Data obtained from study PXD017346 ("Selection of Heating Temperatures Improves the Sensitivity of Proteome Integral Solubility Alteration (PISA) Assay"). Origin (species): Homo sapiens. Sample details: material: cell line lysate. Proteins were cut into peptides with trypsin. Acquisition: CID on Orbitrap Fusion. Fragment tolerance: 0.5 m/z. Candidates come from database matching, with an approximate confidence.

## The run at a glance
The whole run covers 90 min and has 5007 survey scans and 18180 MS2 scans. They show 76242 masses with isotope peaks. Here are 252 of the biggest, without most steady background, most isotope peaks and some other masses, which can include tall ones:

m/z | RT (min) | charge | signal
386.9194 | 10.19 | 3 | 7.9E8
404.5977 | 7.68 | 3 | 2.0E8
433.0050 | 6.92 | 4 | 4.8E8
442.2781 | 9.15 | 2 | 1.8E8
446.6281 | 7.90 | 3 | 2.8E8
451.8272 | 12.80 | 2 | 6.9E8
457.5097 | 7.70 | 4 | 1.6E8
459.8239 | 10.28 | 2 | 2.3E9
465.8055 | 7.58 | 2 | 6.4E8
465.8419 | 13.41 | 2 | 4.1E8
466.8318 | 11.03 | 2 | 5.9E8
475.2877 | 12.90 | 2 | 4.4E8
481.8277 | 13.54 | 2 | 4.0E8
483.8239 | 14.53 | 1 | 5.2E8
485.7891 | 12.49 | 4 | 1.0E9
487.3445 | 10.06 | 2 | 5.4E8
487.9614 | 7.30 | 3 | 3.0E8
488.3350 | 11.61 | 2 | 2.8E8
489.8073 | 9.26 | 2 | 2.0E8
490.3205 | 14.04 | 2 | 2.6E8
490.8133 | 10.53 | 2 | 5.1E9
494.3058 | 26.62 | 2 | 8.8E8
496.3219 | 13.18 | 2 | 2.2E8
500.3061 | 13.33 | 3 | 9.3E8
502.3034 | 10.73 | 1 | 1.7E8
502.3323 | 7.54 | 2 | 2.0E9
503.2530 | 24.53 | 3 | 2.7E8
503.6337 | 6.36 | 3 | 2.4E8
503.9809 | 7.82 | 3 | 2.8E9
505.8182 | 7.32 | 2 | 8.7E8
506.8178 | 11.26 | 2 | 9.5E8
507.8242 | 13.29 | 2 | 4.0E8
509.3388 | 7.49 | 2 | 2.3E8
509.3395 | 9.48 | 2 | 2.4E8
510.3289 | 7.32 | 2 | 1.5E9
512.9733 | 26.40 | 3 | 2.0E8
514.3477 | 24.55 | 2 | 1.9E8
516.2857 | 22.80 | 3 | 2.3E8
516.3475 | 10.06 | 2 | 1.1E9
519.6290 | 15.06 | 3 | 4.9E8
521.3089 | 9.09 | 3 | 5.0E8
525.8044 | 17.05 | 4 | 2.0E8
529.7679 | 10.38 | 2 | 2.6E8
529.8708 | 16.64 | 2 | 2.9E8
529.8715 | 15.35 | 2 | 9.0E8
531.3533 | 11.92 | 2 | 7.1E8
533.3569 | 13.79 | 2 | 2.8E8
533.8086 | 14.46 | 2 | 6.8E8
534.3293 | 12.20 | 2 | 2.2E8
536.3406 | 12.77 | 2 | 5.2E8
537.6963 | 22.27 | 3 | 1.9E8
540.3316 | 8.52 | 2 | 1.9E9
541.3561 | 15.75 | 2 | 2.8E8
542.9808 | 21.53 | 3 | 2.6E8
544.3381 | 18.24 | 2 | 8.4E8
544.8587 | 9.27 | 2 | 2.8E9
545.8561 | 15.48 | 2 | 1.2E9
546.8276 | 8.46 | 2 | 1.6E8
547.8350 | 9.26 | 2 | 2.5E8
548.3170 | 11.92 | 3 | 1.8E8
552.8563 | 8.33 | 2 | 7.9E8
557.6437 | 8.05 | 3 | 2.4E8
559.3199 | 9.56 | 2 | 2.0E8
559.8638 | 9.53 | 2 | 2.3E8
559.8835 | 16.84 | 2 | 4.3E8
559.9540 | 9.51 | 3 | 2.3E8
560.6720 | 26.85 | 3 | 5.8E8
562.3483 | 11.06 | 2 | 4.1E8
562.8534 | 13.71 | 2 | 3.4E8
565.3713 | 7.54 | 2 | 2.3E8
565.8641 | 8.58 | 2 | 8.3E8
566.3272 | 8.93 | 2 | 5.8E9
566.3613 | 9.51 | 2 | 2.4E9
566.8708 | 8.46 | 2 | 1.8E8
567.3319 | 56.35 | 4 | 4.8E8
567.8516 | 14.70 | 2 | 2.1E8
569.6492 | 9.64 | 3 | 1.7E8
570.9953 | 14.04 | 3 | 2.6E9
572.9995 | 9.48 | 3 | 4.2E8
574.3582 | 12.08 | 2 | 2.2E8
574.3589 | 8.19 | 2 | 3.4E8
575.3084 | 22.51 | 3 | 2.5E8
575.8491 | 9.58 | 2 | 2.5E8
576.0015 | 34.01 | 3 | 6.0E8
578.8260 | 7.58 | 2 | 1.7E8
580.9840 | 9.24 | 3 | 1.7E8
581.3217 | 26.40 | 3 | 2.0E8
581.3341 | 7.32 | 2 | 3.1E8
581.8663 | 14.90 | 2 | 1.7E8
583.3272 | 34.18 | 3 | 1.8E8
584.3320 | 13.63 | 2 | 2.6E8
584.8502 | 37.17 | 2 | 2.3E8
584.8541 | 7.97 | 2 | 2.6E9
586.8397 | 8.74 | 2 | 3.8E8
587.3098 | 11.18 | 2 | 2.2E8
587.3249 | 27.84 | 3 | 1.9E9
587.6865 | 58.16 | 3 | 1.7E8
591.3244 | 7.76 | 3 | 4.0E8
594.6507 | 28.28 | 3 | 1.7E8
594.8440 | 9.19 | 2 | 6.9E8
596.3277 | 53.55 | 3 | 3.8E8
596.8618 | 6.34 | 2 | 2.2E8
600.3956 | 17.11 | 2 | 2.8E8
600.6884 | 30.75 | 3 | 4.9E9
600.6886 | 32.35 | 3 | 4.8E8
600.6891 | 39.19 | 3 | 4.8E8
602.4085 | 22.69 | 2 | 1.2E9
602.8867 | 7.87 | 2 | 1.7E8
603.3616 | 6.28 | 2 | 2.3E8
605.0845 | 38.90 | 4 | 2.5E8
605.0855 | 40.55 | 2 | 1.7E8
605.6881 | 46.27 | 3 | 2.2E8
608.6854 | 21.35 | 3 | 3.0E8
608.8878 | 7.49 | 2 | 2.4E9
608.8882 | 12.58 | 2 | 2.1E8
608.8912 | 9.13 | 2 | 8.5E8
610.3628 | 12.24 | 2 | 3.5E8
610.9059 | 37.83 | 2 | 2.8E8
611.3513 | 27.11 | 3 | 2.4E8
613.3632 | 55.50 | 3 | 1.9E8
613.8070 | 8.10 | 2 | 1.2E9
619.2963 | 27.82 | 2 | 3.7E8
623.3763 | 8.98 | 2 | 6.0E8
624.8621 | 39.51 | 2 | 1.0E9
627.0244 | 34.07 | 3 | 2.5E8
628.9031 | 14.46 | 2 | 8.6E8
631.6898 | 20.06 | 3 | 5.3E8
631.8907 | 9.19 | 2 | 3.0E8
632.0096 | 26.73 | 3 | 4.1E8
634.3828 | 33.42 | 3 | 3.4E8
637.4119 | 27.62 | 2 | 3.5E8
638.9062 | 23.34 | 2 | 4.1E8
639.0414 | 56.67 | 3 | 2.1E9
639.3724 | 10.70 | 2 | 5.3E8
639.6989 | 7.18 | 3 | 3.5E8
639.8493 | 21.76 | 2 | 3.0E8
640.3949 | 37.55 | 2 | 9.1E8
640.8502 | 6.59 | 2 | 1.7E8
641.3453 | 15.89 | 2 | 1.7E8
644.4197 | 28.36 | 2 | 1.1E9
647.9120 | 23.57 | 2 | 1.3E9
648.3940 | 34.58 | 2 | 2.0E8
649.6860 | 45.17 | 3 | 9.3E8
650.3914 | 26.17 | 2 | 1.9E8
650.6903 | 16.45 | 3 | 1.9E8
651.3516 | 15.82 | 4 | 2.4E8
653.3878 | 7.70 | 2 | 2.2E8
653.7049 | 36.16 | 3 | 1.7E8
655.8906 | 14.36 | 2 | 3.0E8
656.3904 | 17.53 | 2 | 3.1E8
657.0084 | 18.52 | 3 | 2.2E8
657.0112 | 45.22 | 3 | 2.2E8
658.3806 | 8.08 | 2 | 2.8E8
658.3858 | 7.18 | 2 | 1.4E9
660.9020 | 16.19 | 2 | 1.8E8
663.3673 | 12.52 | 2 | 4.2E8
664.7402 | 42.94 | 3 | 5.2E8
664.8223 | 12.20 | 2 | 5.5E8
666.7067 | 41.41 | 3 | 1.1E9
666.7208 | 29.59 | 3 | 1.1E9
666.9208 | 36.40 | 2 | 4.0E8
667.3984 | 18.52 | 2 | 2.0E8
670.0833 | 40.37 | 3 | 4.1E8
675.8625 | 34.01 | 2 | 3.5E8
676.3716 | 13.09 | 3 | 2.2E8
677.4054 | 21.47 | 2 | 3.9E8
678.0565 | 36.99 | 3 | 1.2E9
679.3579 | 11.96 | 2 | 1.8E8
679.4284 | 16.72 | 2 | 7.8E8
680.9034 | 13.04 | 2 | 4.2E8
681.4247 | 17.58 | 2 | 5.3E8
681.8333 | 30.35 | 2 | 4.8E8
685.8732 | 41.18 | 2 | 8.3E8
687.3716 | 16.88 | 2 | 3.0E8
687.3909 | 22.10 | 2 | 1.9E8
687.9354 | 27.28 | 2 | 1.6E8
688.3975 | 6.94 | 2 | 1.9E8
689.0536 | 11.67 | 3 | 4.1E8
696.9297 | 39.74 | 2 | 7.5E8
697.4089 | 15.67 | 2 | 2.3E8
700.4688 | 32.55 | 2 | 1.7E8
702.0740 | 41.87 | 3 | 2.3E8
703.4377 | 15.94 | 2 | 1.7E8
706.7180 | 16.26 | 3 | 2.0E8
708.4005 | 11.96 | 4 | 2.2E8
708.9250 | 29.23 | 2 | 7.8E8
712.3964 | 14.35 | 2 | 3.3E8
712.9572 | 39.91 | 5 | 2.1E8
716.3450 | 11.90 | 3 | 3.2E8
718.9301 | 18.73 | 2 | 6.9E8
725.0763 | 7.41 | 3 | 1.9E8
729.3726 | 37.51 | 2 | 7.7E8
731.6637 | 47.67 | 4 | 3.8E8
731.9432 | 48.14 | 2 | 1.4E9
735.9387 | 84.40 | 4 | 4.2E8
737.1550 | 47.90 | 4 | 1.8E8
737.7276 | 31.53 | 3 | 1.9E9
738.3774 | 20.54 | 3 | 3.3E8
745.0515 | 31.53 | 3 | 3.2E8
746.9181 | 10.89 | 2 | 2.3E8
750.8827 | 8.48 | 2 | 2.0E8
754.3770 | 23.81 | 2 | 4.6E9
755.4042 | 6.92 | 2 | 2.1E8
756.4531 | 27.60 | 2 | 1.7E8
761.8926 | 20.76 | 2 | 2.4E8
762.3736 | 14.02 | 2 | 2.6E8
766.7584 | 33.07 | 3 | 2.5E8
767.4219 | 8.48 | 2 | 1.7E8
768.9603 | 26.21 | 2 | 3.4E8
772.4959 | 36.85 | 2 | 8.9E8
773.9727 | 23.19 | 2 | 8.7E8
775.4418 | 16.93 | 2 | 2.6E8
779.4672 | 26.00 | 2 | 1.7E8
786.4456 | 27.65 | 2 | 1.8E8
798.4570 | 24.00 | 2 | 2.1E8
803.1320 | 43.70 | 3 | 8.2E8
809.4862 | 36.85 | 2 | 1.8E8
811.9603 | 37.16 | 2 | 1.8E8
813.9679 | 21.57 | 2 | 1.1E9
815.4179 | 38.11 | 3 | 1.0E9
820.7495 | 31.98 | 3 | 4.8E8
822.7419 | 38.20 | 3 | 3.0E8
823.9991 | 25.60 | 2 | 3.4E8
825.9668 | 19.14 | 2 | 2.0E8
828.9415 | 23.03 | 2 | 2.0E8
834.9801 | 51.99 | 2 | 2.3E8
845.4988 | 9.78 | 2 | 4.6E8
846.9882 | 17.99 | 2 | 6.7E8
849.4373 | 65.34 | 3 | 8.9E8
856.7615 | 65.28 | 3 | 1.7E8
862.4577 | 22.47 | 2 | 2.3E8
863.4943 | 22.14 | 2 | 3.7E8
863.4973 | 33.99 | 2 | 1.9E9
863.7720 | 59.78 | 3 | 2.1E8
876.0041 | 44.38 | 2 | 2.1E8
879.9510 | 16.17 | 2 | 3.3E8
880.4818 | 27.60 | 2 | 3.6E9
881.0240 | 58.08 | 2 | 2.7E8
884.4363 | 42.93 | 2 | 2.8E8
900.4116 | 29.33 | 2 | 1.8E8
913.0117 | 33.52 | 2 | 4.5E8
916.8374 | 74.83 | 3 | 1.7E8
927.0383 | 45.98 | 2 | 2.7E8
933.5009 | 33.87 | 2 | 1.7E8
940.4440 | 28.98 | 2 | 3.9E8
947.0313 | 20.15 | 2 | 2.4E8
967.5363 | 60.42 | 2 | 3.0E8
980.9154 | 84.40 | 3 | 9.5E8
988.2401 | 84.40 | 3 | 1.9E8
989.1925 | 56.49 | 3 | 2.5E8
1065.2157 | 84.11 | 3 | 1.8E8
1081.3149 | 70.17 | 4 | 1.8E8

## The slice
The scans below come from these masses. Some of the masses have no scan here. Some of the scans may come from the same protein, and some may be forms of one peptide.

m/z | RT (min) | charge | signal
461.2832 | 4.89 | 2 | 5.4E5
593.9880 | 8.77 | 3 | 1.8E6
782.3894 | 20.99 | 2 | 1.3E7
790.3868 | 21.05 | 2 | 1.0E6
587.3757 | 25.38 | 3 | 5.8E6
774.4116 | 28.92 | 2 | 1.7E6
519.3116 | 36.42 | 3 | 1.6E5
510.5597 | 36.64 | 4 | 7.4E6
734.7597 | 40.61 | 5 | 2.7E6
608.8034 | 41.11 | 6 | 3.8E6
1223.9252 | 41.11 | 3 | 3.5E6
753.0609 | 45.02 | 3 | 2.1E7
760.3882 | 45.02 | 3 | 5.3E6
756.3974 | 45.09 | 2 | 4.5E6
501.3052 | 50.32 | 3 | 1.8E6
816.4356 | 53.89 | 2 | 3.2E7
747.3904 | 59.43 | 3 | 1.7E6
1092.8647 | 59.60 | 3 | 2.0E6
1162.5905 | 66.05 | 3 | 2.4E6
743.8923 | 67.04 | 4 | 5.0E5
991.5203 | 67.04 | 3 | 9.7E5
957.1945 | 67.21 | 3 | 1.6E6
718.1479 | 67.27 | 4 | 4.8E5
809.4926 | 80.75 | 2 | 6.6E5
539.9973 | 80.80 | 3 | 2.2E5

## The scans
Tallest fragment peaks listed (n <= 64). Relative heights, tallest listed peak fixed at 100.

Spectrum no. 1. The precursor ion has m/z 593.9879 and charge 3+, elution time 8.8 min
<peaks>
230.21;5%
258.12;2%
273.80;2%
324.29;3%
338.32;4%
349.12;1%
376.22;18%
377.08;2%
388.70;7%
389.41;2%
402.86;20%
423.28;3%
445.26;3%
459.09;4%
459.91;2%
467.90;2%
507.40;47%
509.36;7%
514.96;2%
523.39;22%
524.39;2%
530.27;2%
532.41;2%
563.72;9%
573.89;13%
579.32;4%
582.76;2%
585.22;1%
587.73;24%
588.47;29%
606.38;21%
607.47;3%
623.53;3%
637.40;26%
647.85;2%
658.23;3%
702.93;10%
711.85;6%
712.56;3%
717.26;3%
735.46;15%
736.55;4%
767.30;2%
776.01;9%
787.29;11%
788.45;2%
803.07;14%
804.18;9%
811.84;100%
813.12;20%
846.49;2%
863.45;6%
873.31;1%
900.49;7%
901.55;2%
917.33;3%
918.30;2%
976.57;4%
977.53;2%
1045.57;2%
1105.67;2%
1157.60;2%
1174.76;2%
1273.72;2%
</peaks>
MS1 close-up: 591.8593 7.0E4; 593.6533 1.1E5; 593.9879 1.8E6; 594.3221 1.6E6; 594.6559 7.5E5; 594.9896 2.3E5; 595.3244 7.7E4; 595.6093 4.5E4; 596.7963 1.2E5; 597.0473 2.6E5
Annotation: 376.22 -> y1 +K(+229.16), 507.40 -> y2 +M, 606.38 -> y3 +V, 735.46 -> y4 +E, 863.45 -> y5 +Q, 976.57 -> y6 +I, 1105.67 -> y7 +E, 338.32 -> b3(2+) +(+229.16)-C(+57.02)RE, 402.86 -> b4(2+) +E, 917.33 -> b5 +I, 1045.57 -> b6 +Q, 523.39 -> b6(2+), 587.73 -> b7(2+) +E, 1273.72 -> b8 +V, 637.40 -> b8(2+), 702.93 -> b9(2+) +M, 846.49 -> y5-NH3, 423.28 -> y5-H2O(2+), 658.23 -> b3-NH3, 787.29 -> b4-NH3, 900.49 -> b5-NH3, 377.08 -> y1 iso1, 607.47 -> y3 iso1, 736.55 -> y4 iso1, 788.45 -> b4-NH3 iso1, 901.55 -> b5-NH3 iso1, 918.30 -> b5 iso1, 977.53 -> y6 iso1
Suggested sequence: (+229.16)-C(+57.02)REEIQEVMK(+229.16) (99%)

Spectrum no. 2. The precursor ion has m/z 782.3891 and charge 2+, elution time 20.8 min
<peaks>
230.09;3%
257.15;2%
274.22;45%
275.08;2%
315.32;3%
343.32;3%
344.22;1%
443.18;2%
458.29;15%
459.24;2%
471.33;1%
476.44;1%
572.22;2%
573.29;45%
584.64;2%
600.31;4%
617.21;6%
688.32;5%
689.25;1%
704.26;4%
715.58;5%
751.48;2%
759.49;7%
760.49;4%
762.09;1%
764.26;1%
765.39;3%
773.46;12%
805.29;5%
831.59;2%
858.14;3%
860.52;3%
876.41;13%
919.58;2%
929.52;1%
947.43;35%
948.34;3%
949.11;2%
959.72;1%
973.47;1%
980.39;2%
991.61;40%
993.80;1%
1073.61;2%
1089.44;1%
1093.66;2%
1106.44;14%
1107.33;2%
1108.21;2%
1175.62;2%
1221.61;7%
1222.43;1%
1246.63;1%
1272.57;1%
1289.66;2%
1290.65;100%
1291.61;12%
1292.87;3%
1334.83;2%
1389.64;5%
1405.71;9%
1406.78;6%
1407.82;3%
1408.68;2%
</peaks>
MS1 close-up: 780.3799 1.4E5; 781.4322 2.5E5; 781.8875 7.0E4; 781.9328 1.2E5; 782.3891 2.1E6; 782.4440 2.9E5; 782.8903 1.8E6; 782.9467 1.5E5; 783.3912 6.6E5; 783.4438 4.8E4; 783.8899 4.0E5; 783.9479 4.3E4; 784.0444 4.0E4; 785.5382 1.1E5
Annotation: 274.22 -> y2 +VR, 617.21 -> y5 +PMD, 688.32 -> y6 +A, 759.49 -> y7 +A, 860.52 -> y8 +T, 991.61 -> y9 +M, 1106.44 -> y10 +D, 1221.61 -> y11 +D, 343.32 -> b1 +(+229.16)-I, 458.29 -> b2 +D, 573.29 -> b3 +D, 704.26 -> b4 +M, 805.29 -> b5 +T, 876.41 -> b6 +A, 947.43 -> b7 +A, 1175.62 -> b9 +PM, 1290.65 -> b10 +D, 1389.64 -> b11 +V, 600.31 -> y5-NH3, 315.32 -> a1, 773.46 -> p-H2O(2+), 459.24 -> b2 iso1, 689.25 -> y6 iso1, 760.49 -> y7 iso1, 948.34 -> b7 iso1, 1107.33 -> y10 iso1, 1222.43 -> y11 iso1, 1291.61 -> b10 iso1
Suggested sequence: (+229.16)-IDDMTAAPMDVR (99%)

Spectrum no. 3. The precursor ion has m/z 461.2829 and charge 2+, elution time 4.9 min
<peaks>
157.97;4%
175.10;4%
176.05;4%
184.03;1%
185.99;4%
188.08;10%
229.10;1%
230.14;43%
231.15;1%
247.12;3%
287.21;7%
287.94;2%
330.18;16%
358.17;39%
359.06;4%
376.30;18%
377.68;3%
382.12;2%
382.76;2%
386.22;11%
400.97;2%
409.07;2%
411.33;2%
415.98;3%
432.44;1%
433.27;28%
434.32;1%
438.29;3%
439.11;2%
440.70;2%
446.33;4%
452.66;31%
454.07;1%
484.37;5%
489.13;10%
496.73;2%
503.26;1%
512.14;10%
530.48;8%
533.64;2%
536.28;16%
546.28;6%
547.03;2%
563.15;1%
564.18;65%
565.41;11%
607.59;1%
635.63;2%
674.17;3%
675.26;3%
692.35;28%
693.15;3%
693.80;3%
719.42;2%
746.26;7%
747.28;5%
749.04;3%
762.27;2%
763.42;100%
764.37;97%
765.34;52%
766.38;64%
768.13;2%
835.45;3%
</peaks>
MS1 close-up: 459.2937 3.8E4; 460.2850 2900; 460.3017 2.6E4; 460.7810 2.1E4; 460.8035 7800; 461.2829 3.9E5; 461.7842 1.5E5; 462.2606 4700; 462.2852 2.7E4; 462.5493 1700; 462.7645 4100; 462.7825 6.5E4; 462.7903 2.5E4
Annotation: none
Suggested sequence: none found

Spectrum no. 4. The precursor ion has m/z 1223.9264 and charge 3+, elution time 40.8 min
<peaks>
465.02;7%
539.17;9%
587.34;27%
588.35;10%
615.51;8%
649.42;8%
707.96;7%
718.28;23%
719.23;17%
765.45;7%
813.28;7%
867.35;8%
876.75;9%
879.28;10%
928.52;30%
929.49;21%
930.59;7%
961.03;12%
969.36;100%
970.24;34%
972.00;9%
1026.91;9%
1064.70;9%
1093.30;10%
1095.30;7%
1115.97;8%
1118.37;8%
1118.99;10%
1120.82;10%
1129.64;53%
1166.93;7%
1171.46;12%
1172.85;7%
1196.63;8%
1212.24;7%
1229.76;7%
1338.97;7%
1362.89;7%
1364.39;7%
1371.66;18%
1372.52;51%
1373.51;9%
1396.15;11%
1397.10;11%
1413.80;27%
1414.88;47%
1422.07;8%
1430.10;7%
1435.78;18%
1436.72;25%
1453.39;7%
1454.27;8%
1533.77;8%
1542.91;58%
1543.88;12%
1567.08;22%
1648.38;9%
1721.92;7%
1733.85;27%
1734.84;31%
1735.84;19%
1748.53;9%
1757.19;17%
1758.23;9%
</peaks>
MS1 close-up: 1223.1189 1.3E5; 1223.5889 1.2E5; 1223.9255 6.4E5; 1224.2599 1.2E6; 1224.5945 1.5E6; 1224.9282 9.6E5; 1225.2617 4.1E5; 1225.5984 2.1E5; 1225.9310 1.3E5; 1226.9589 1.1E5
Annotation: none
Suggested sequence: no peptide assigned

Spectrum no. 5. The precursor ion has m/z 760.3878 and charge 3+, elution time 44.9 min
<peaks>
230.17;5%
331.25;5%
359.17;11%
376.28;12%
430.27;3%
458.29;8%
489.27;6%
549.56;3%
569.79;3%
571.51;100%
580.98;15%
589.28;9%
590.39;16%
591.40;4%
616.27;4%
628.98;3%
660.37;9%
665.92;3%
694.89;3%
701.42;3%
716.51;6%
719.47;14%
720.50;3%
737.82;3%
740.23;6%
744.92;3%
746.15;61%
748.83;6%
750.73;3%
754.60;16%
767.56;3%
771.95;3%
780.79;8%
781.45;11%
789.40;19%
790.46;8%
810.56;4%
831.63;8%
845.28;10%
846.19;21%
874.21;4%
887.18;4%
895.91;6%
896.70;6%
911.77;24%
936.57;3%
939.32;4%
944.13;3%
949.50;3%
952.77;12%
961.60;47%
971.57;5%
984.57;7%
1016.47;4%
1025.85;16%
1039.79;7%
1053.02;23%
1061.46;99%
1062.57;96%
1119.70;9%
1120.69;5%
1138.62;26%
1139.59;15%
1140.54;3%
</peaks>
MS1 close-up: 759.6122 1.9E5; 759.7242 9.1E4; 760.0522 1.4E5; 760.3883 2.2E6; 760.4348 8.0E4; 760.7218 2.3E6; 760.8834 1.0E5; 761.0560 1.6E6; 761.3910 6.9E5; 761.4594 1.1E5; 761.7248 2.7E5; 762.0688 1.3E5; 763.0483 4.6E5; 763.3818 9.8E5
Annotation: 376.28 -> y1 +K(+229.16), 489.27 -> y2 +L, 590.39 -> y3 +T, 719.47 -> y4 +E, 949.50 -> y6 +TE, 1119.70 -> y8 +AV, 628.98 -> y9(2+) +D(+21.98), 746.15 -> y11(2+) +FS, 810.56 -> y12(2+) +E, 846.19 -> y13(2+) +A, 911.77 -> y14(2+) +M, 359.17 -> b1 +(+229.16)-E, 458.29 -> b2 +V, 589.28 -> b3 +M, 660.37 -> b4 +A, 789.40 -> b5 +E, 936.57 -> b6 +F, 580.98 -> b8(2+) +SD(+21.98), 616.27 -> b9(2+) +A, 665.92 -> b10(2+) +V, 716.51 -> b11(2+) +T, 845.28 -> b13(2+) +EE, 895.91 -> b14(2+) +T, 701.42 -> y4-H2O, 771.95 -> b12-H2O(2+), 331.25 -> a1, 430.27 -> a2, 754.60 -> p-H2O(3+), 591.40 -> y3 iso1, 720.50 -> y4 iso1, 790.46 -> b5 iso1, 1120.69 -> y8 iso1
Suggested sequence: (+229.16)-EVMAEFSDAVTEETLK(+229.16) with a sodium ion in place of a proton (+21.982 Da); the site is not settled (90%)

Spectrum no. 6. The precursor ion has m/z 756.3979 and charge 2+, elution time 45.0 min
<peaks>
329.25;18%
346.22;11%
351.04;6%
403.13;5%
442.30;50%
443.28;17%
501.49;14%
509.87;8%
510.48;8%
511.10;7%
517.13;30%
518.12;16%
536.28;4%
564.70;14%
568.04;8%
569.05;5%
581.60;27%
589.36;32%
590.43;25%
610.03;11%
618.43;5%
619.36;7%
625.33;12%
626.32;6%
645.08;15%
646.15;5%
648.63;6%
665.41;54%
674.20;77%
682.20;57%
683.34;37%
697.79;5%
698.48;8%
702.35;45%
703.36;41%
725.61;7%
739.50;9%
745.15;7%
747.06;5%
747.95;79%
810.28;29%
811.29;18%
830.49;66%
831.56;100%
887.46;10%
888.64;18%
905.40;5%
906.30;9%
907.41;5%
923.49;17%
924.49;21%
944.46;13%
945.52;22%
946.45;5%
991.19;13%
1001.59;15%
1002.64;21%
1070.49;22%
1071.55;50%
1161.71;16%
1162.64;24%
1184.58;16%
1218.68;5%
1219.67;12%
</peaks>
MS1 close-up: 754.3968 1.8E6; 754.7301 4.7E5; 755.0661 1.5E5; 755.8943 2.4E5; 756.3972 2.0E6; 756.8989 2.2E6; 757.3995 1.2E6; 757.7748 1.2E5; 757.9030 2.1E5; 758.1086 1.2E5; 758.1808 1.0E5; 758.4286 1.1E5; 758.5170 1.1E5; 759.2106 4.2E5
Annotation: 351.04 -> y3 +GQF, 625.33 -> y6 +GGC(+57.02), 682.20 -> y7 +G, 810.28 -> y8 +Q, 923.49 -> y9 +L, 1070.49 -> y10 +F, 329.25 -> b1 +(+229.16)-V, 442.30 -> b2 +I, 589.36 -> b3 +F, 702.35 -> b4 +L, 830.49 -> b5 +Q, 887.46 -> b6 +G, 944.46 -> b7 +G, 1001.59 -> b8 +G, 1161.71 -> b9 +C(+57.02), 1218.68 -> b10 +G, 905.40 -> y9-H2O, 443.28 -> b2 iso1, 626.32 -> y6 iso1, 811.29 -> y8 iso1
Suggested sequence: (+229.16)-VIFLQGGGC(+57.02)GQF (99%)

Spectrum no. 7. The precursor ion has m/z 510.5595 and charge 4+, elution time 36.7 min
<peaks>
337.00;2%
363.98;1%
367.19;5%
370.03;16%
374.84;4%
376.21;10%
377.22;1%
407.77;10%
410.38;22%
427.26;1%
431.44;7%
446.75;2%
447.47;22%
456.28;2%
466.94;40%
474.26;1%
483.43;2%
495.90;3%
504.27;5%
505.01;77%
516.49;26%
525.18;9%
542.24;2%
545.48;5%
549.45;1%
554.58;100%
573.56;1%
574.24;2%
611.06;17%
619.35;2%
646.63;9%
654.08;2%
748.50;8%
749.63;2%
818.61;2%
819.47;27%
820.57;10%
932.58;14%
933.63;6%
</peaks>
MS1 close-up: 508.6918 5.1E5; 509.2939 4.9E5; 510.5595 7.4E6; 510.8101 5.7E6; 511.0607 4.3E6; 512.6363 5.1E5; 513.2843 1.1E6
Annotation: 376.21 -> y1 +K(+229.16), 367.19 -> y2(2+) +K(+229.16), 447.47 -> y3(2+) +C(+57.02), 505.01 -> y4(2+) +D, 554.58 -> y5(2+) +V, 370.03 -> y5(3+), 611.06 -> y6(2+) +L, 407.77 -> y6(3+), 646.63 -> y7(2+) +A, 431.44 -> y7(3+), 619.35 -> b3 +(+229.16)-LLY, 748.50 -> b4 +E, 374.84 -> b4(2+), 819.47 -> b5 +A, 410.38 -> b5(2+), 932.58 -> b6 +L, 466.94 -> b6(2+), 516.49 -> b7(2+) +V, 545.48 -> y5-H2O(2+), 377.22 -> y1 iso1, 749.63 -> b4 iso1, 820.57 -> b5 iso1, 933.63 -> b6 iso1
Suggested sequence: (+229.16)-LLYEALVDC(+57.02)K(+229.16)K(+229.16) (99%)

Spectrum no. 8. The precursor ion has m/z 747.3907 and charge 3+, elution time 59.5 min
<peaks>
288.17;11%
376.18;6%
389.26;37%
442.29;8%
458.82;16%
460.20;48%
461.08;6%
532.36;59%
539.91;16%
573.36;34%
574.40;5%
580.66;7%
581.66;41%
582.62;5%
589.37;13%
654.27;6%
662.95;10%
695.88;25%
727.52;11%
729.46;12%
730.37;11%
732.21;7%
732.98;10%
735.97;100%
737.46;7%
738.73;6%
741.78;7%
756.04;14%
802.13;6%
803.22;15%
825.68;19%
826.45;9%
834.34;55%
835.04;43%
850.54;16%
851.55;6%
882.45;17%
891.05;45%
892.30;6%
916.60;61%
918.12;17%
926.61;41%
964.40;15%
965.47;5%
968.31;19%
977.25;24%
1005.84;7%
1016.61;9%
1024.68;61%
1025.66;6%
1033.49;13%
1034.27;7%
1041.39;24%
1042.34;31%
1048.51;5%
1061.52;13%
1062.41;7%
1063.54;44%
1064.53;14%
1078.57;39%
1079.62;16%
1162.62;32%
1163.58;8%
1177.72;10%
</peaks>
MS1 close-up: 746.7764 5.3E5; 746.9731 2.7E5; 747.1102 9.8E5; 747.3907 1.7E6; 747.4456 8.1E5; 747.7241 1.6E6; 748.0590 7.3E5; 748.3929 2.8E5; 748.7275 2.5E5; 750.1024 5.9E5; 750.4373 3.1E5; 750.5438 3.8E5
Annotation: 288.17 -> y2 +IR, 389.26 -> y3 +T, 460.20 -> y4 +A, 573.36 -> y5 +L, 850.54 -> y7 +NY, 964.40 -> y8 +N, 1078.57 -> y9 +N, 539.91 -> y9(2+), 1177.72 -> y10 +V, 589.37 -> y10(2+), 662.95 -> y11(2+) +F, 916.60 -> b5, 1063.54 -> b6 +F, 1162.62 -> b7 +V, 695.88 -> b9(2+) +NN, 834.34 -> b11(2+) +NY, 891.05 -> b12(2+) +L, 926.61 -> b13(2+) +A, 977.25 -> b14(2+) +T, 1033.49 -> b15(2+) +I, 442.29 -> y4-H2O, 1061.52 -> y9-NH3, 1024.68 -> b15-H2O(2+), 461.08 -> y4 iso1, 574.40 -> y5 iso1, 851.55 -> y7 iso1, 965.47 -> y8 iso1, 1062.41 -> y9-NH3 iso1, 1064.53 -> b6 iso1, 1079.62 -> y9 iso1, 1163.58 -> b7 iso1
Suggested sequence: (+229.16)-EWEELFVNNNYLATIR (99%)

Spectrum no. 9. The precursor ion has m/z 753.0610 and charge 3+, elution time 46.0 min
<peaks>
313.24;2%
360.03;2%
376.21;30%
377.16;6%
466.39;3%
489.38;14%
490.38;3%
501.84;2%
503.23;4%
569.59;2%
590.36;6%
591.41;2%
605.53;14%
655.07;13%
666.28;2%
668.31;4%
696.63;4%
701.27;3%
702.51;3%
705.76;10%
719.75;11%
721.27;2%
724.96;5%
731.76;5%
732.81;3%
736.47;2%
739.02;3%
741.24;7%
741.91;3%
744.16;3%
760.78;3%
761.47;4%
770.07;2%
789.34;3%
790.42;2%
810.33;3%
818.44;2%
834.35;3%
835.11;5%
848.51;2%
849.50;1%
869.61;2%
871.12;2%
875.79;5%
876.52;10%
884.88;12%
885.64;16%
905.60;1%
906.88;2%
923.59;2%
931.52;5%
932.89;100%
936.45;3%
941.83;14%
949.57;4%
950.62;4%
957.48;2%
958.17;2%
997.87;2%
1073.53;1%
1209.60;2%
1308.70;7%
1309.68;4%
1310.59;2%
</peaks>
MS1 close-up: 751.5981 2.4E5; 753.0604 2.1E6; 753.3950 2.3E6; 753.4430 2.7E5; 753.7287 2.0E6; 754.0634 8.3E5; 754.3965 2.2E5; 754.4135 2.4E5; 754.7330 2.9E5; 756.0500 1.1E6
Against scan 5, this peptide measures about 21.98 Da lighter. Shared peaks include that scan's b5, b6, y1, y2, y3, y4 and y6. Shifted by that mass, divided by the ion's charge: scan 5's b9(2+) to 605.53, b10(2+) to 655.07, b11(2+) to 705.76, b14(2+) to 884.88.
Annotation: 376.21 -> y1 +K(+229.16), 489.38 -> y2 +L, 590.36 -> y3 +T, 719.75 -> y4 +E, 848.51 -> y5 +E, 949.57 -> y6 +T, 789.34 -> b5, 936.45 -> b6 +F, 1209.60 -> b9 +SDA, 605.53 -> b9(2+), 1308.70 -> b10 +V, 655.07 -> b10(2+), 705.76 -> b11(2+) +T, 770.07 -> b12(2+) +E, 884.88 -> b14(2+) +ET, 931.52 -> y6-H2O, 932.89 -> b15-H2O(2+), 941.83 -> b15(2+) or y15-NH3(2+), 377.16 -> y1 iso1, 490.38 -> y2 iso1, 591.41 -> y3 iso1, 849.50 -> y5 iso1, 1309.68 -> b10 iso1
Suggested sequence: (+229.16)-EVMAEFSDAVTEETLK(+229.16) (99%)

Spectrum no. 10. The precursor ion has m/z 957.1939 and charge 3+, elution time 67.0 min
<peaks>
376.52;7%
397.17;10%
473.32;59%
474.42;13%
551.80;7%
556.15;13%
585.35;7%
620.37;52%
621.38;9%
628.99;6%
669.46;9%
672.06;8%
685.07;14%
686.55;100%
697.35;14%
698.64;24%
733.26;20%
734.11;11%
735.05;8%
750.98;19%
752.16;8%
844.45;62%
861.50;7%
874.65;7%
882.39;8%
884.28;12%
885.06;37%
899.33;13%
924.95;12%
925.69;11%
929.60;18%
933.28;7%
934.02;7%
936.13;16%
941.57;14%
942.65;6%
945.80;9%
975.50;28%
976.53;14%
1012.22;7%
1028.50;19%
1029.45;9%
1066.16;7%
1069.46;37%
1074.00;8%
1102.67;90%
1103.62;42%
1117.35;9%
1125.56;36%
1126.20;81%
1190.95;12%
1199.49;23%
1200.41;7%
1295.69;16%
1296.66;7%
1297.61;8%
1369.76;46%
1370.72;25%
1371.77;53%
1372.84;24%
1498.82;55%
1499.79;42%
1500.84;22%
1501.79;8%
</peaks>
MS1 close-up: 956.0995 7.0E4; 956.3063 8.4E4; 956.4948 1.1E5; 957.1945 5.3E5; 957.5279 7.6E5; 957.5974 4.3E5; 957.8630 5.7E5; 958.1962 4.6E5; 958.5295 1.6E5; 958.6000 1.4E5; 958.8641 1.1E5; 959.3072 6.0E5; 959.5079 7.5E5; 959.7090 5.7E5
Annotation: 473.32 -> y2 +PK(+229.16), 620.37 -> y3 +M(+15.99), 861.50 -> y5 +QI, 975.50 -> y6 +N, 1371.77 -> y9 +PWL, 686.55 -> y9(2+), 750.98 -> y10(2+) +E, 585.35 -> b3 +(+229.16)-NQL, 1102.67 -> b7, 551.80 -> b7(2+), 1369.76 -> b10 +PGI, 1498.82 -> b11 +E, 1069.46 -> b16(2+), 1125.56 -> b17(2+) +I, 844.45 -> y5-NH3, 882.39 -> b13-H2O(2+), 474.42 -> y2 iso1, 621.38 -> y3 iso1, 976.53 -> y6 iso1, 1103.62 -> b7 iso1, 1370.72 -> b10 iso1, 1372.84 -> y9 iso1, 1499.79 -> b11 iso1
Suggested sequence: (+229.16)-NQLIEQFPGIEPWLNQIM(+15.99)PK(+229.16) (99%)

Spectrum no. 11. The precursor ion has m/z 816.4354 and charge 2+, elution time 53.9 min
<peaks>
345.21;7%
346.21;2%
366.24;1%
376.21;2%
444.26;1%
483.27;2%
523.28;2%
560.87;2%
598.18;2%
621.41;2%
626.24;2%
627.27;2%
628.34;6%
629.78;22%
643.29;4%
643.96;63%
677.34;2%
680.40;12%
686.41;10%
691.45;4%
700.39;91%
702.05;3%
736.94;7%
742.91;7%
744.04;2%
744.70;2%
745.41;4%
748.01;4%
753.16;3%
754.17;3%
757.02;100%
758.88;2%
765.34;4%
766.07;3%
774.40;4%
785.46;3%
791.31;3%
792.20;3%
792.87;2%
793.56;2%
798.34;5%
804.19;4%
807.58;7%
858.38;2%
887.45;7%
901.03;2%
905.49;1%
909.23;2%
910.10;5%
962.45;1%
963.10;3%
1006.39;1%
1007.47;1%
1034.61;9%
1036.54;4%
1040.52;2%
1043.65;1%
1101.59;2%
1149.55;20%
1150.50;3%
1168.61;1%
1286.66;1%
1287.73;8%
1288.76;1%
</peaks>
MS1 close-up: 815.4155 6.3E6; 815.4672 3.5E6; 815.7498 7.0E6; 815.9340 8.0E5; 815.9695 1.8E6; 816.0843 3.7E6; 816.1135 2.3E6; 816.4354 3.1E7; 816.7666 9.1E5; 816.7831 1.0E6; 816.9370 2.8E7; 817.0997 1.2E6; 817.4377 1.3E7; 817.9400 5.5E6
Annotation: 346.21 -> y3 +LLT, 483.27 -> y4 +H, 745.41 -> y6 +FD, 1287.73 -> y11, 345.21 -> b1 +(+229.16)-D, 774.40 -> b5, 887.45 -> b6 +L, 1034.61 -> b7 +F, 1149.55 -> b8 +D, 1286.66 -> b9 +H, 643.96 -> b9(2+), 700.39 -> b10(2+) +L, 757.02 -> b11(2+) +L, 807.58 -> p-H2O(2+), 1150.50 -> b8 iso1, 1288.76 -> y11 iso1
Suggested sequence: (+229.16)-DPNAFLFDHLLT (99%)

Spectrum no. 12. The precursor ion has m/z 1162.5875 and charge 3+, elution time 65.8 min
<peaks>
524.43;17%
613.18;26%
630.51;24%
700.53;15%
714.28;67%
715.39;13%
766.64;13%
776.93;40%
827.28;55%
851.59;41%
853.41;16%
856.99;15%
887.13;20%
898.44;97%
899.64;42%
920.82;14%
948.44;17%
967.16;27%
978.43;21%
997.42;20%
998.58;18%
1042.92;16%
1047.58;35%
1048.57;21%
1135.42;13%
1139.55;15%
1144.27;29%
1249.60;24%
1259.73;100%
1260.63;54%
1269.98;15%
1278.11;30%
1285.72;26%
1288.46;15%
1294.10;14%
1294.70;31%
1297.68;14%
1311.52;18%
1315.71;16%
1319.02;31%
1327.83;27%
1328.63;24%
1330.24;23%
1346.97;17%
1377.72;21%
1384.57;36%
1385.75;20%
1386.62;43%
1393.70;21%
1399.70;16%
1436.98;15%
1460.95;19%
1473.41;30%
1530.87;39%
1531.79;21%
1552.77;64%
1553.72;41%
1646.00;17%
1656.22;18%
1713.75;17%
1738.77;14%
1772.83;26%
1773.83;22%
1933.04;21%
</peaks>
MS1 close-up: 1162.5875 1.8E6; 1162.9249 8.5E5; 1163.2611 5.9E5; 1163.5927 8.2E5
Annotation: 613.18 -> y4, 714.28 -> y5 +T, 827.28 -> y6 +L, 898.44 -> y7 +A, 997.42 -> y8 +V, 1384.57 -> y12, 1552.77 -> y14 +PA, 776.93 -> y14(2+), 856.99 -> y15(2+) +C(+57.02), 920.82 -> y17(2+) +GA, 978.43 -> y18(2+) +N(+0.98), 1269.98 -> y24(2+), 948.44 -> b6, 1047.58 -> b7 +V, 524.43 -> b7(2+), 1259.73 -> b9 +LV, 630.51 -> b9(2+), 1530.87 -> b12 +SAI, 1646.00 -> b13 +N(+0.98), 1294.70 -> b23(2+), 1330.24 -> b24(2+) +A, 1386.62 -> b25(2+) +L, 1656.22 -> b29(2+), 1399.70 -> b11-H2O, 1285.72 -> b23-H2O(2+), 1377.72 -> b25-H2O(2+), 715.39 -> y5 iso1, 1048.57 -> b7 iso1, 1260.63 -> b9 iso1, 1385.75 -> y12 iso1, 1531.79 -> b12 iso1, 1553.72 -> y14 iso1
Suggested sequence: (+229.16)-LYQSNLVLVSAIN(+0.98)GAC(+57.02)PAGGC(+57.02)LVALTC(+57.02)DYR (50%) / other (50%)

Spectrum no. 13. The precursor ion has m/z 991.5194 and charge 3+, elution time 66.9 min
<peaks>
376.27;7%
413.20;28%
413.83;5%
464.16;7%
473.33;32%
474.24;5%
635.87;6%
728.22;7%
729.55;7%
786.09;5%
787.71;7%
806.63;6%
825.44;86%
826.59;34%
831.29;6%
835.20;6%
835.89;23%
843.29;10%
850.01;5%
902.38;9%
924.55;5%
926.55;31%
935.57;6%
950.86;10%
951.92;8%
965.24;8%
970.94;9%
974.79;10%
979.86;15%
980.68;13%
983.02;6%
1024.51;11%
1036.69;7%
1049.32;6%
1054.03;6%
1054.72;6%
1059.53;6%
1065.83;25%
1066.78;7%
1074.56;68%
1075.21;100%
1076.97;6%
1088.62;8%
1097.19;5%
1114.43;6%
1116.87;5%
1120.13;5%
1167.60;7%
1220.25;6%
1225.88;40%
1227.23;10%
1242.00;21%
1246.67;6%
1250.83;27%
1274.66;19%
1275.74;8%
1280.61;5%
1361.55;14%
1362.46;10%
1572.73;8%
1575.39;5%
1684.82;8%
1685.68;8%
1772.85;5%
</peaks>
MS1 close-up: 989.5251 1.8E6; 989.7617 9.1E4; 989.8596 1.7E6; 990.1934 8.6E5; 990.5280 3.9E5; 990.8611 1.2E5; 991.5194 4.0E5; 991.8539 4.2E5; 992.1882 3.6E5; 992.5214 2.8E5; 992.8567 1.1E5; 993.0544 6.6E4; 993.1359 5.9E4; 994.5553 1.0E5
Annotation: 376.27 -> y1 +K(+229.16), 473.33 -> y2 +P, 825.44 -> y6, 413.20 -> y6(2+), 926.55 -> y7 +T, 1054.72 -> y8 +Q, 806.63 -> y13(2+), 850.01 -> y14(2+) +S, 902.38 -> b5, 1088.62 -> b7 +GE, 1274.66 -> b8 +W, 1361.55 -> b9 +S, 1684.82 -> b12 +PIL, 843.29 -> b12(2+), 1074.56 -> b16(2+), 1250.83 -> b20(2+), 1120.13 -> y18-H2O(2+), 950.86 -> b14-H2O(2+), 1065.83 -> b16-H2O(2+), 1246.67 -> a8, 1242.00 -> b20-H2O(2+) or b20-NH3(2+), 474.24 -> y2 iso1, 826.59 -> y6 iso1, 1275.74 -> b8 iso1, 1362.46 -> b9 iso1, 1685.68 -> b12 iso1
Suggested sequence: (+229.16)-EEDLWGEWSPILSFQTPPSAPK(+229.16) (99%)

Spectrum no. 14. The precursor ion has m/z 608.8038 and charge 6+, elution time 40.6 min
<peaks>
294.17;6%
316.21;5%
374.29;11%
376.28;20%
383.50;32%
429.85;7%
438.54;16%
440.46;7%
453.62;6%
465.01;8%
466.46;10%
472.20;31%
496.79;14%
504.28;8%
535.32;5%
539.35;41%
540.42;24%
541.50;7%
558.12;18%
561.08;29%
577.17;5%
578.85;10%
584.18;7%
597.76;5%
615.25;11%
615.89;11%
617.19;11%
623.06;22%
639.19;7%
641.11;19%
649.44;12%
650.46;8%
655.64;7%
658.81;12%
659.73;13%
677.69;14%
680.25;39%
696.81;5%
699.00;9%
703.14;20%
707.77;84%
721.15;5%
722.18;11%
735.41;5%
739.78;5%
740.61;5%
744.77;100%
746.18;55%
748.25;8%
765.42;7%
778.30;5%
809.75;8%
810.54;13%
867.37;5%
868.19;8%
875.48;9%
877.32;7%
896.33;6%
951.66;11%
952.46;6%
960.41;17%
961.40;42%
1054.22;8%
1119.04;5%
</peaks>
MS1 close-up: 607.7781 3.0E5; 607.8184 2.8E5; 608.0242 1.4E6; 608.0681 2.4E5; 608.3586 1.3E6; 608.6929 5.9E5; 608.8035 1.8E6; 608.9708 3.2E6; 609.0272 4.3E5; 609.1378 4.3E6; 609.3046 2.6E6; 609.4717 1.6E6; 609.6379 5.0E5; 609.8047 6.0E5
Annotation: 376.28 -> y1 +K(+229.16), 539.35 -> y2 +Y, 765.42 -> y4 +PE, 383.50 -> y4(2+), 440.46 -> y5(2+) +N, 504.28 -> y6(2+) +Q, 561.08 -> y7(2+) +I, 658.81 -> y9(2+) +PV, 707.77 -> y10(2+) +P, 294.17 -> b1(2+) +(+229.16)-K(+229.16), 465.01 -> b4(2+) +PED, 558.12 -> b5(2+) +W, 615.25 -> b6(2+) +D, 680.25 -> b7(2+) +E, 744.77 -> b8(2+) +E, 867.37 -> b10(2+) +MD, 960.41 -> b12(2+) +GE, 951.66 -> b12-H2O(2+)
Suggested sequence: (+229.16)-K(+229.16)PEDWDEEMDGEWEPPVIQNPEYK(+229.16) (99%)

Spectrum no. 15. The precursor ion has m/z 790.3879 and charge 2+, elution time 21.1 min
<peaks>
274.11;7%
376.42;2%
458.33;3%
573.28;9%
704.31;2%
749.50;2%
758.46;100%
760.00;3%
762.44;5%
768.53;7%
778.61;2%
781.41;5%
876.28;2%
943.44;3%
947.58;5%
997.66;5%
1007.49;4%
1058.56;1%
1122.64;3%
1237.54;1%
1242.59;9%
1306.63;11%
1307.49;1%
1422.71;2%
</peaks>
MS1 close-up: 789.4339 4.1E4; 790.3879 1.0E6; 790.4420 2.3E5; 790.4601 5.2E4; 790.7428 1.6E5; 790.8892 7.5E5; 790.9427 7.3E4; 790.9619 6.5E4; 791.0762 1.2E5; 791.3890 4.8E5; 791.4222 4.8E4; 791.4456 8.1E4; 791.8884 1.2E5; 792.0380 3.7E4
Relative to scan 2, this peptide measures about 16.00 Da heavier. The peaks in common include that scan's b2, b3, b7 and y2. Shifted by that mass: scan 2's b10 to 1306.63, y9 to 1007.49, y10 to 1122.64, y11 to 1237.54.
Annotation: 274.11 -> y2 +VR, 1007.49 -> y9, 1122.64 -> y10 +D, 1237.54 -> y11 +D, 458.33 -> b2 +(+229.16)-ID, 573.28 -> b3 +D, 947.58 -> b7, 1306.63 -> b10 +PM(+15.99)D, 758.46 -> y7-NH3, 781.41 -> p-H2O(2+), 1307.49 -> b10 iso1
Suggested sequence: (+229.16)-IDDMTAAPM(+15.99)DVR (99%)

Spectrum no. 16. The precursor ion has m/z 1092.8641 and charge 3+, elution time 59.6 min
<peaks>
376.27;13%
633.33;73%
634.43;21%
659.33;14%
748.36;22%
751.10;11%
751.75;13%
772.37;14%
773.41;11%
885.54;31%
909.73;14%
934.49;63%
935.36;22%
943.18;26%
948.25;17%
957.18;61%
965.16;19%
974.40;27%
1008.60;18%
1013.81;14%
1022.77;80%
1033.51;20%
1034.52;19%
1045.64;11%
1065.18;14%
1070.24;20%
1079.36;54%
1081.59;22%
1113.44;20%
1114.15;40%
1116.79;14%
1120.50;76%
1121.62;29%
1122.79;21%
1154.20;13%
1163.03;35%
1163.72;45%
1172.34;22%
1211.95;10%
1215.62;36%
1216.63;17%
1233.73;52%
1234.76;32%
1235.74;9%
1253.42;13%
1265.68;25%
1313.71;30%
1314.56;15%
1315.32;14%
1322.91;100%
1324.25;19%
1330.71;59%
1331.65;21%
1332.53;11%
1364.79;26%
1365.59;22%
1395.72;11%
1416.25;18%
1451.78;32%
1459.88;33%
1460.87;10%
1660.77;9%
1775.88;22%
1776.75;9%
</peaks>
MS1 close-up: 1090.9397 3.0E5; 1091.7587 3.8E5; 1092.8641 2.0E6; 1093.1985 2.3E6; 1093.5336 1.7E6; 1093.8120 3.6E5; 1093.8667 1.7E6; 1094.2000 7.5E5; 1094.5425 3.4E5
Annotation: 376.27 -> y1 +K(+229.16), 633.33 -> y3 +WA, 748.36 -> y4 +D, 934.49 -> y5 +W, 1033.51 -> y6 +V, 1120.50 -> y7 +S, 1233.73 -> y8 +L, 1364.79 -> y9 +M, 909.73 -> y13(2+), 974.40 -> y14(2+) +E, 1116.79 -> y17(2+) +AVD, 1253.42 -> y19(2+) +LC(+57.02), 659.33 -> b5, 772.37 -> b6 +L, 885.54 -> b7 +L, 1045.64 -> b8 +C(+57.02), 1215.62 -> b10 +AV, 1330.71 -> b11 +D, 1459.88 -> b12 +E, 1660.77 -> b14 +SN, 1775.88 -> b15 +D, 957.18 -> b16(2+) +H, 1022.77 -> b17(2+) +M, 1079.36 -> b18(2+) +L, 1172.34 -> b20(2+) +SV, 1322.91 -> b22(2+) +WD, 965.16 -> y14-H2O(2+), 1070.24 -> b18-H2O(2+), 1163.03 -> b20-H2O(2+), 1313.71 -> b11-NH3 or b22-H2O(2+), 634.43 -> y3 iso1, 935.36 -> y5 iso1, 1121.62 -> y7 iso1, 1216.63 -> b10 iso1, 1234.76 -> y8 iso1, 1331.65 -> b11 iso1, 1365.59 -> y9 iso1, 1460.87 -> b12 iso1, 1776.75 -> b15 iso1
Suggested sequence: (+229.16)-SNGGNLLC(+57.02)AVDESNDHMLSVWDWAK(+229.16) (99%)

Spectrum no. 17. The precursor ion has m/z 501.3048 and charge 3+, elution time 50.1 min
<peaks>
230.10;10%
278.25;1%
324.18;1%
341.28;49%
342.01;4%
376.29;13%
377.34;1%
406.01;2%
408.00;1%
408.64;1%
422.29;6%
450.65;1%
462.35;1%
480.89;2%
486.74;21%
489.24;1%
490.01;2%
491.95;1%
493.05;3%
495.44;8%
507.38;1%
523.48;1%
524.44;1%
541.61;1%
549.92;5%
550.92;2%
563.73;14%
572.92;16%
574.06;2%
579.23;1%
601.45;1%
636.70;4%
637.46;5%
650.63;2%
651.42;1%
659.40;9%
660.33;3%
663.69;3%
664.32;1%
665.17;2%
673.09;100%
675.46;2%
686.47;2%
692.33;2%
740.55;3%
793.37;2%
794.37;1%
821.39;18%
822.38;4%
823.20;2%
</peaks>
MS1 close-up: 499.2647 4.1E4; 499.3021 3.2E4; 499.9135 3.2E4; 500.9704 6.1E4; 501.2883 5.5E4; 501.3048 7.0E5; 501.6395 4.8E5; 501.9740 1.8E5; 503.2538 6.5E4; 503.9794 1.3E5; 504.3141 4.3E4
Annotation: 376.29 -> y1 +K(+229.16), 659.40 -> y4 +GLL, 692.33 -> b4, 422.29 -> b5(2+) +E(+21.98), 563.73 -> b8(2+) or y8(2+), 495.44 -> p-H2O(3+), 377.34 -> y1 iso1, 660.33 -> y4 iso1
Suggested sequence: (+229.16)-FTTLEGLLK(+229.16) with a sodium ion in place of a proton (+21.982 Da) (unlocalised) (40%) / other (60%)

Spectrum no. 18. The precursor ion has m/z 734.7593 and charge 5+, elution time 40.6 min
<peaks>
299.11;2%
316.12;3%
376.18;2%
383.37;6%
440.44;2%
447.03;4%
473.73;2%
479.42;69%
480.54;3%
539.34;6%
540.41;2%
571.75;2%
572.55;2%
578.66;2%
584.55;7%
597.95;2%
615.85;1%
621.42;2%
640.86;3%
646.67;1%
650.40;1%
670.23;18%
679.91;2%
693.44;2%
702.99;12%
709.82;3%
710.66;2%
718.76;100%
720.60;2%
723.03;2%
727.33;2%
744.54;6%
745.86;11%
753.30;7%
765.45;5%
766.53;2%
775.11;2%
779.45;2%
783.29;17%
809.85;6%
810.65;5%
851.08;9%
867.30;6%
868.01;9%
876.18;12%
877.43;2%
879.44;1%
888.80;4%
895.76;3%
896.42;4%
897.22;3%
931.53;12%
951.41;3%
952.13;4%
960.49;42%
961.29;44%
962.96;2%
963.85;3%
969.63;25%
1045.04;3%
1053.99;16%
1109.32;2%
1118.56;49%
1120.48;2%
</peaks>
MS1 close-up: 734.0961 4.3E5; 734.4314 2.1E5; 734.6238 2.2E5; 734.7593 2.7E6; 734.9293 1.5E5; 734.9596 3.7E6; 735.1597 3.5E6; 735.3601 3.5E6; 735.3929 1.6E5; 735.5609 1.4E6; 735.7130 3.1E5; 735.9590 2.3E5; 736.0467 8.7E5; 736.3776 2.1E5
Annotation: none
Suggested sequence: none found

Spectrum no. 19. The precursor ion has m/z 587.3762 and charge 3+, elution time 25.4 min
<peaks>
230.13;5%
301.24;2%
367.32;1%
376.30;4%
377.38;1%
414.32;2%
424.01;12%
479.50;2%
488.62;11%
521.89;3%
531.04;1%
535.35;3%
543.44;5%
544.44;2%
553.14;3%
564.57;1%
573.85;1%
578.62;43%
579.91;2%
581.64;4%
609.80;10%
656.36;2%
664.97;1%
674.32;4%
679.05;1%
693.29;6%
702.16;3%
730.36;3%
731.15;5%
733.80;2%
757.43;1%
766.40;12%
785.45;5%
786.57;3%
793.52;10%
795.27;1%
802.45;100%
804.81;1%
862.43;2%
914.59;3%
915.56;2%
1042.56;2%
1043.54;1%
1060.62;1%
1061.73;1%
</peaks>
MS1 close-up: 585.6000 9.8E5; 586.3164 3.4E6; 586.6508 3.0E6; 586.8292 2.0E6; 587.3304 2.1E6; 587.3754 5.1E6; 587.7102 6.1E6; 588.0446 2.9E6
Annotation: 376.30 -> y1 +K(+229.16), 424.01 -> y3(2+) +LK(+229.16), 488.62 -> y4(2+) +E, 553.14 -> y5(2+) +E, 609.80 -> y6(2+) +L, 730.36 -> y8(2+) +LE, 301.24 -> b1 +(+229.16)-A, 414.32 -> b2 +L, 543.44 -> b3 +E, 785.45 -> b5 +LE, 914.59 -> b6 +E, 581.64 -> p-H2O(3+), 377.38 -> y1 iso1, 544.44 -> b3 iso1, 786.57 -> b5 iso1, 915.56 -> b6 iso1
Suggested sequence: (+229.16)-ALELEELK(+229.16)K(+229.16) (99%)

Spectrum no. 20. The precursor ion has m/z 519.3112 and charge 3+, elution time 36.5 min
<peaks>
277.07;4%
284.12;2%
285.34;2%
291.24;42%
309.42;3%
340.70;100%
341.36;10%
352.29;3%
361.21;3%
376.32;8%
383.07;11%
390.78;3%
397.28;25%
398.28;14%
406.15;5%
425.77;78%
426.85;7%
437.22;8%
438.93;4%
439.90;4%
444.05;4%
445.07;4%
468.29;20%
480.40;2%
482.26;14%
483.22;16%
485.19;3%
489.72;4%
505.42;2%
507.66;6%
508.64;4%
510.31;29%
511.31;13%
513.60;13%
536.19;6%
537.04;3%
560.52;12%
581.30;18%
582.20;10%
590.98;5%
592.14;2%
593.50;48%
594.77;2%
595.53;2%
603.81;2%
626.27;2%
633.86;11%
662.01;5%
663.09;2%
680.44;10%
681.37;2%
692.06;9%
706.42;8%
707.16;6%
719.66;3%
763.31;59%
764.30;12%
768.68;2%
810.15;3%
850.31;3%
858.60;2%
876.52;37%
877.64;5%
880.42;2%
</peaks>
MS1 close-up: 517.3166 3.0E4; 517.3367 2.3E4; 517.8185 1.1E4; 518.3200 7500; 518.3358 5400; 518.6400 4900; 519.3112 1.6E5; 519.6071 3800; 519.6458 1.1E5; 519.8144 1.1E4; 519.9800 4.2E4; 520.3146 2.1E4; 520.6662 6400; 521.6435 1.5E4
Annotation: 437.22 -> y3 +FDR, 593.50 -> y5 +GV, 706.42 -> y6 +L, 763.31 -> y7 +G, 876.52 -> y8 +L, 438.93 -> y8(2+), 581.30 -> b3 +(+229.16)-TLH, 291.24 -> b3(2+), 680.44 -> b4 +V, 340.70 -> b4(2+), 397.28 -> b5(2+) +L, 425.77 -> b6(2+) +G, 482.26 -> b7(2+) +L, 560.52 -> b9(2+) +GV, 633.86 -> b10(2+) +F, 513.60 -> p-H2O(3+), 681.37 -> b4 iso1, 764.30 -> y7 iso1, 877.64 -> y8 iso1
Suggested sequence: (+229.16)-TLHVLGLGVFDR (99%)

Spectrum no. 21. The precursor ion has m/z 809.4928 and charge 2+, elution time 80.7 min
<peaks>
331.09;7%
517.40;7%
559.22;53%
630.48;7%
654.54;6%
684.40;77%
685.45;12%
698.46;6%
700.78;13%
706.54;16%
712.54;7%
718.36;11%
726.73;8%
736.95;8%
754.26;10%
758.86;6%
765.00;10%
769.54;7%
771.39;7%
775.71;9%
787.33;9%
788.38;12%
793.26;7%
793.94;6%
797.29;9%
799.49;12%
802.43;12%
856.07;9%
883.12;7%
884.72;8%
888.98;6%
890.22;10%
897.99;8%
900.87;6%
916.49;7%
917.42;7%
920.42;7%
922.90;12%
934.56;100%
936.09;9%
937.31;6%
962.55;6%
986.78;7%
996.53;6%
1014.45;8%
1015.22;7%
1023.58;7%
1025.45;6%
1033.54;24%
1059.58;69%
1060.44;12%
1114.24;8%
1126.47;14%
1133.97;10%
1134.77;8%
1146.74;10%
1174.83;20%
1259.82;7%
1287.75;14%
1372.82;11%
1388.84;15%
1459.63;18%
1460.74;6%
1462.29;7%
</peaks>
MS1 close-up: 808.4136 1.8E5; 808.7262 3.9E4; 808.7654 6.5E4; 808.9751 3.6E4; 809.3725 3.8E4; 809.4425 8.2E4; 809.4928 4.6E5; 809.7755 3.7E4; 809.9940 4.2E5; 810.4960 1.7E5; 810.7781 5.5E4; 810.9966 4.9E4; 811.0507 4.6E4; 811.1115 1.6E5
Annotation: 684.40 -> y6, 799.49 -> y7 +D, 1059.58 -> y9 +FI, 1174.83 -> y10 +D, 1287.75 -> y11 +L, 331.09 -> b1 +(+229.16)-T, 559.22 -> b3 +LD, 706.54 -> b4 +F, 934.56 -> b6 +ID, 1033.54 -> b7 +V, 1146.74 -> b8 +L, 1259.82 -> b9 +L, 1372.82 -> b10 +L, 916.49 -> b6-H2O, 685.45 -> y6 iso1, 1060.44 -> y9 iso1
Suggested sequence: (+229.16)-TLDFIDVLLLAR (99%)

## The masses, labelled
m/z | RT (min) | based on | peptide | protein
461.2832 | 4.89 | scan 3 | not assigned | -
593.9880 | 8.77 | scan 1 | (+229.16)-C(+57.02)REEIQEVMK(+229.16) | CYP4F22
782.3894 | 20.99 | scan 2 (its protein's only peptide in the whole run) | (+229.16)-IDDMTAAPMDVR | RPA2 (rests on one peptide)
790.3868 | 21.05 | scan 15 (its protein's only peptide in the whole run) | (+229.16)-IDDMTAAPM(+15.99)DVR | RPA2 (rests on one peptide)
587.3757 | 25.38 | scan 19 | (+229.16)-ALELEELK(+229.16)K(+229.16) | CALD1 (or a close relative)
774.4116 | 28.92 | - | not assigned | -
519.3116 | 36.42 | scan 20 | (+229.16)-TLHVLGLGVFDR | EML2
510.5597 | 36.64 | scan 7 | (+229.16)-LLYEALVDC(+57.02)K(+229.16)K(+229.16) | EIF3M
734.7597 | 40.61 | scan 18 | not assigned | -
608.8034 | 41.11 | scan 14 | (+229.16)-K(+229.16)PEDWDEEMDGEWEPPVIQNPEYK(+229.16) | CALR
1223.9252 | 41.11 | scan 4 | not assigned | -
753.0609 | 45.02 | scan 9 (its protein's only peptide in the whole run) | (+229.16)-EVMAEFSDAVTEETLK(+229.16) | OGFOD1 (rests on one peptide)
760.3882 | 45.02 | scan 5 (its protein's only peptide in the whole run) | (+229.16)-EVMAEFSDAVTEETLK(+229.16), carrying a sodium ion in place of a proton (+21.982 Da) at an undetermined site | OGFOD1 (rests on one peptide)
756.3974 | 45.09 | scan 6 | (+229.16)-VIFLQGGGC(+57.02)GQF | PSAT1
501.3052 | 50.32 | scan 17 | (+229.16)-FTTLEGLLK(+229.16) plus a sodium ion in place of a proton (+21.982 Da), site not determined (only a guess) | ZPR1, if the peptide is right
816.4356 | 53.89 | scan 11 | (+229.16)-DPNAFLFDHLLT | EIF3M
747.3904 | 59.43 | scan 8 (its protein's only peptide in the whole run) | (+229.16)-EWEELFVNNNYLATIR | TBC1D5 (rests on one peptide)
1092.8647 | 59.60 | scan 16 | (+229.16)-SNGGNLLC(+57.02)AVDESNDHMLSVWDWAK(+229.16) | EML2
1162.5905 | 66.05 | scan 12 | (+229.16)-LYQSNLVLVSAIN(+0.98)GAC(+57.02)PAGGC(+57.02)LVALTC(+57.02)DYR (uncertain) | ECI1, if the peptide is right
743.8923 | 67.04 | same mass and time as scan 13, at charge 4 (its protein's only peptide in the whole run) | (+229.16)-EEDLWGEWSPILSFQTPPSAPK(+229.16) | IL27RA (rests on one peptide)
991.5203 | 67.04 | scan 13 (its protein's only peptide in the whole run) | (+229.16)-EEDLWGEWSPILSFQTPPSAPK(+229.16) | IL27RA (rests on one peptide)
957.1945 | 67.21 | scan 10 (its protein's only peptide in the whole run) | (+229.16)-NQLIEQFPGIEPWLNQIM(+15.99)PK(+229.16) | MCTS1 (rests on one peptide)
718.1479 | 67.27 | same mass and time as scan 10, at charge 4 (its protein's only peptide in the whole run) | (+229.16)-NQLIEQFPGIEPWLNQIM(+15.99)PK(+229.16) | MCTS1 (rests on one peptide)
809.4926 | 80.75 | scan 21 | (+229.16)-TLDFIDVLLLAR | CYP4F22
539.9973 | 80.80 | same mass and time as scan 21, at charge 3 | (+229.16)-TLDFIDVLLLAR | CYP4F22

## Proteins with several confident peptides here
- Scans 1 and 21: 2 peptides of Ultra-long-chain fatty acid omega-hydroxylase (CYP4F22, Q6NT55). These scans cover residues 302-313 and 361-370 of its 531 residues.
- Scans 7 and 11: 2 peptides of Eukaryotic translation initiation factor 3 subunit M (EIF3M, Q7L2H7). These scans cover residues 167-177 and 214-225 of its 374 residues.
- Scans 16 and 20: 2 peptides of Echinoderm microtubule-associated protein-like 2 (EML2, O95834). These scans cover residues 149-160 and 170-194 of its 649 residues.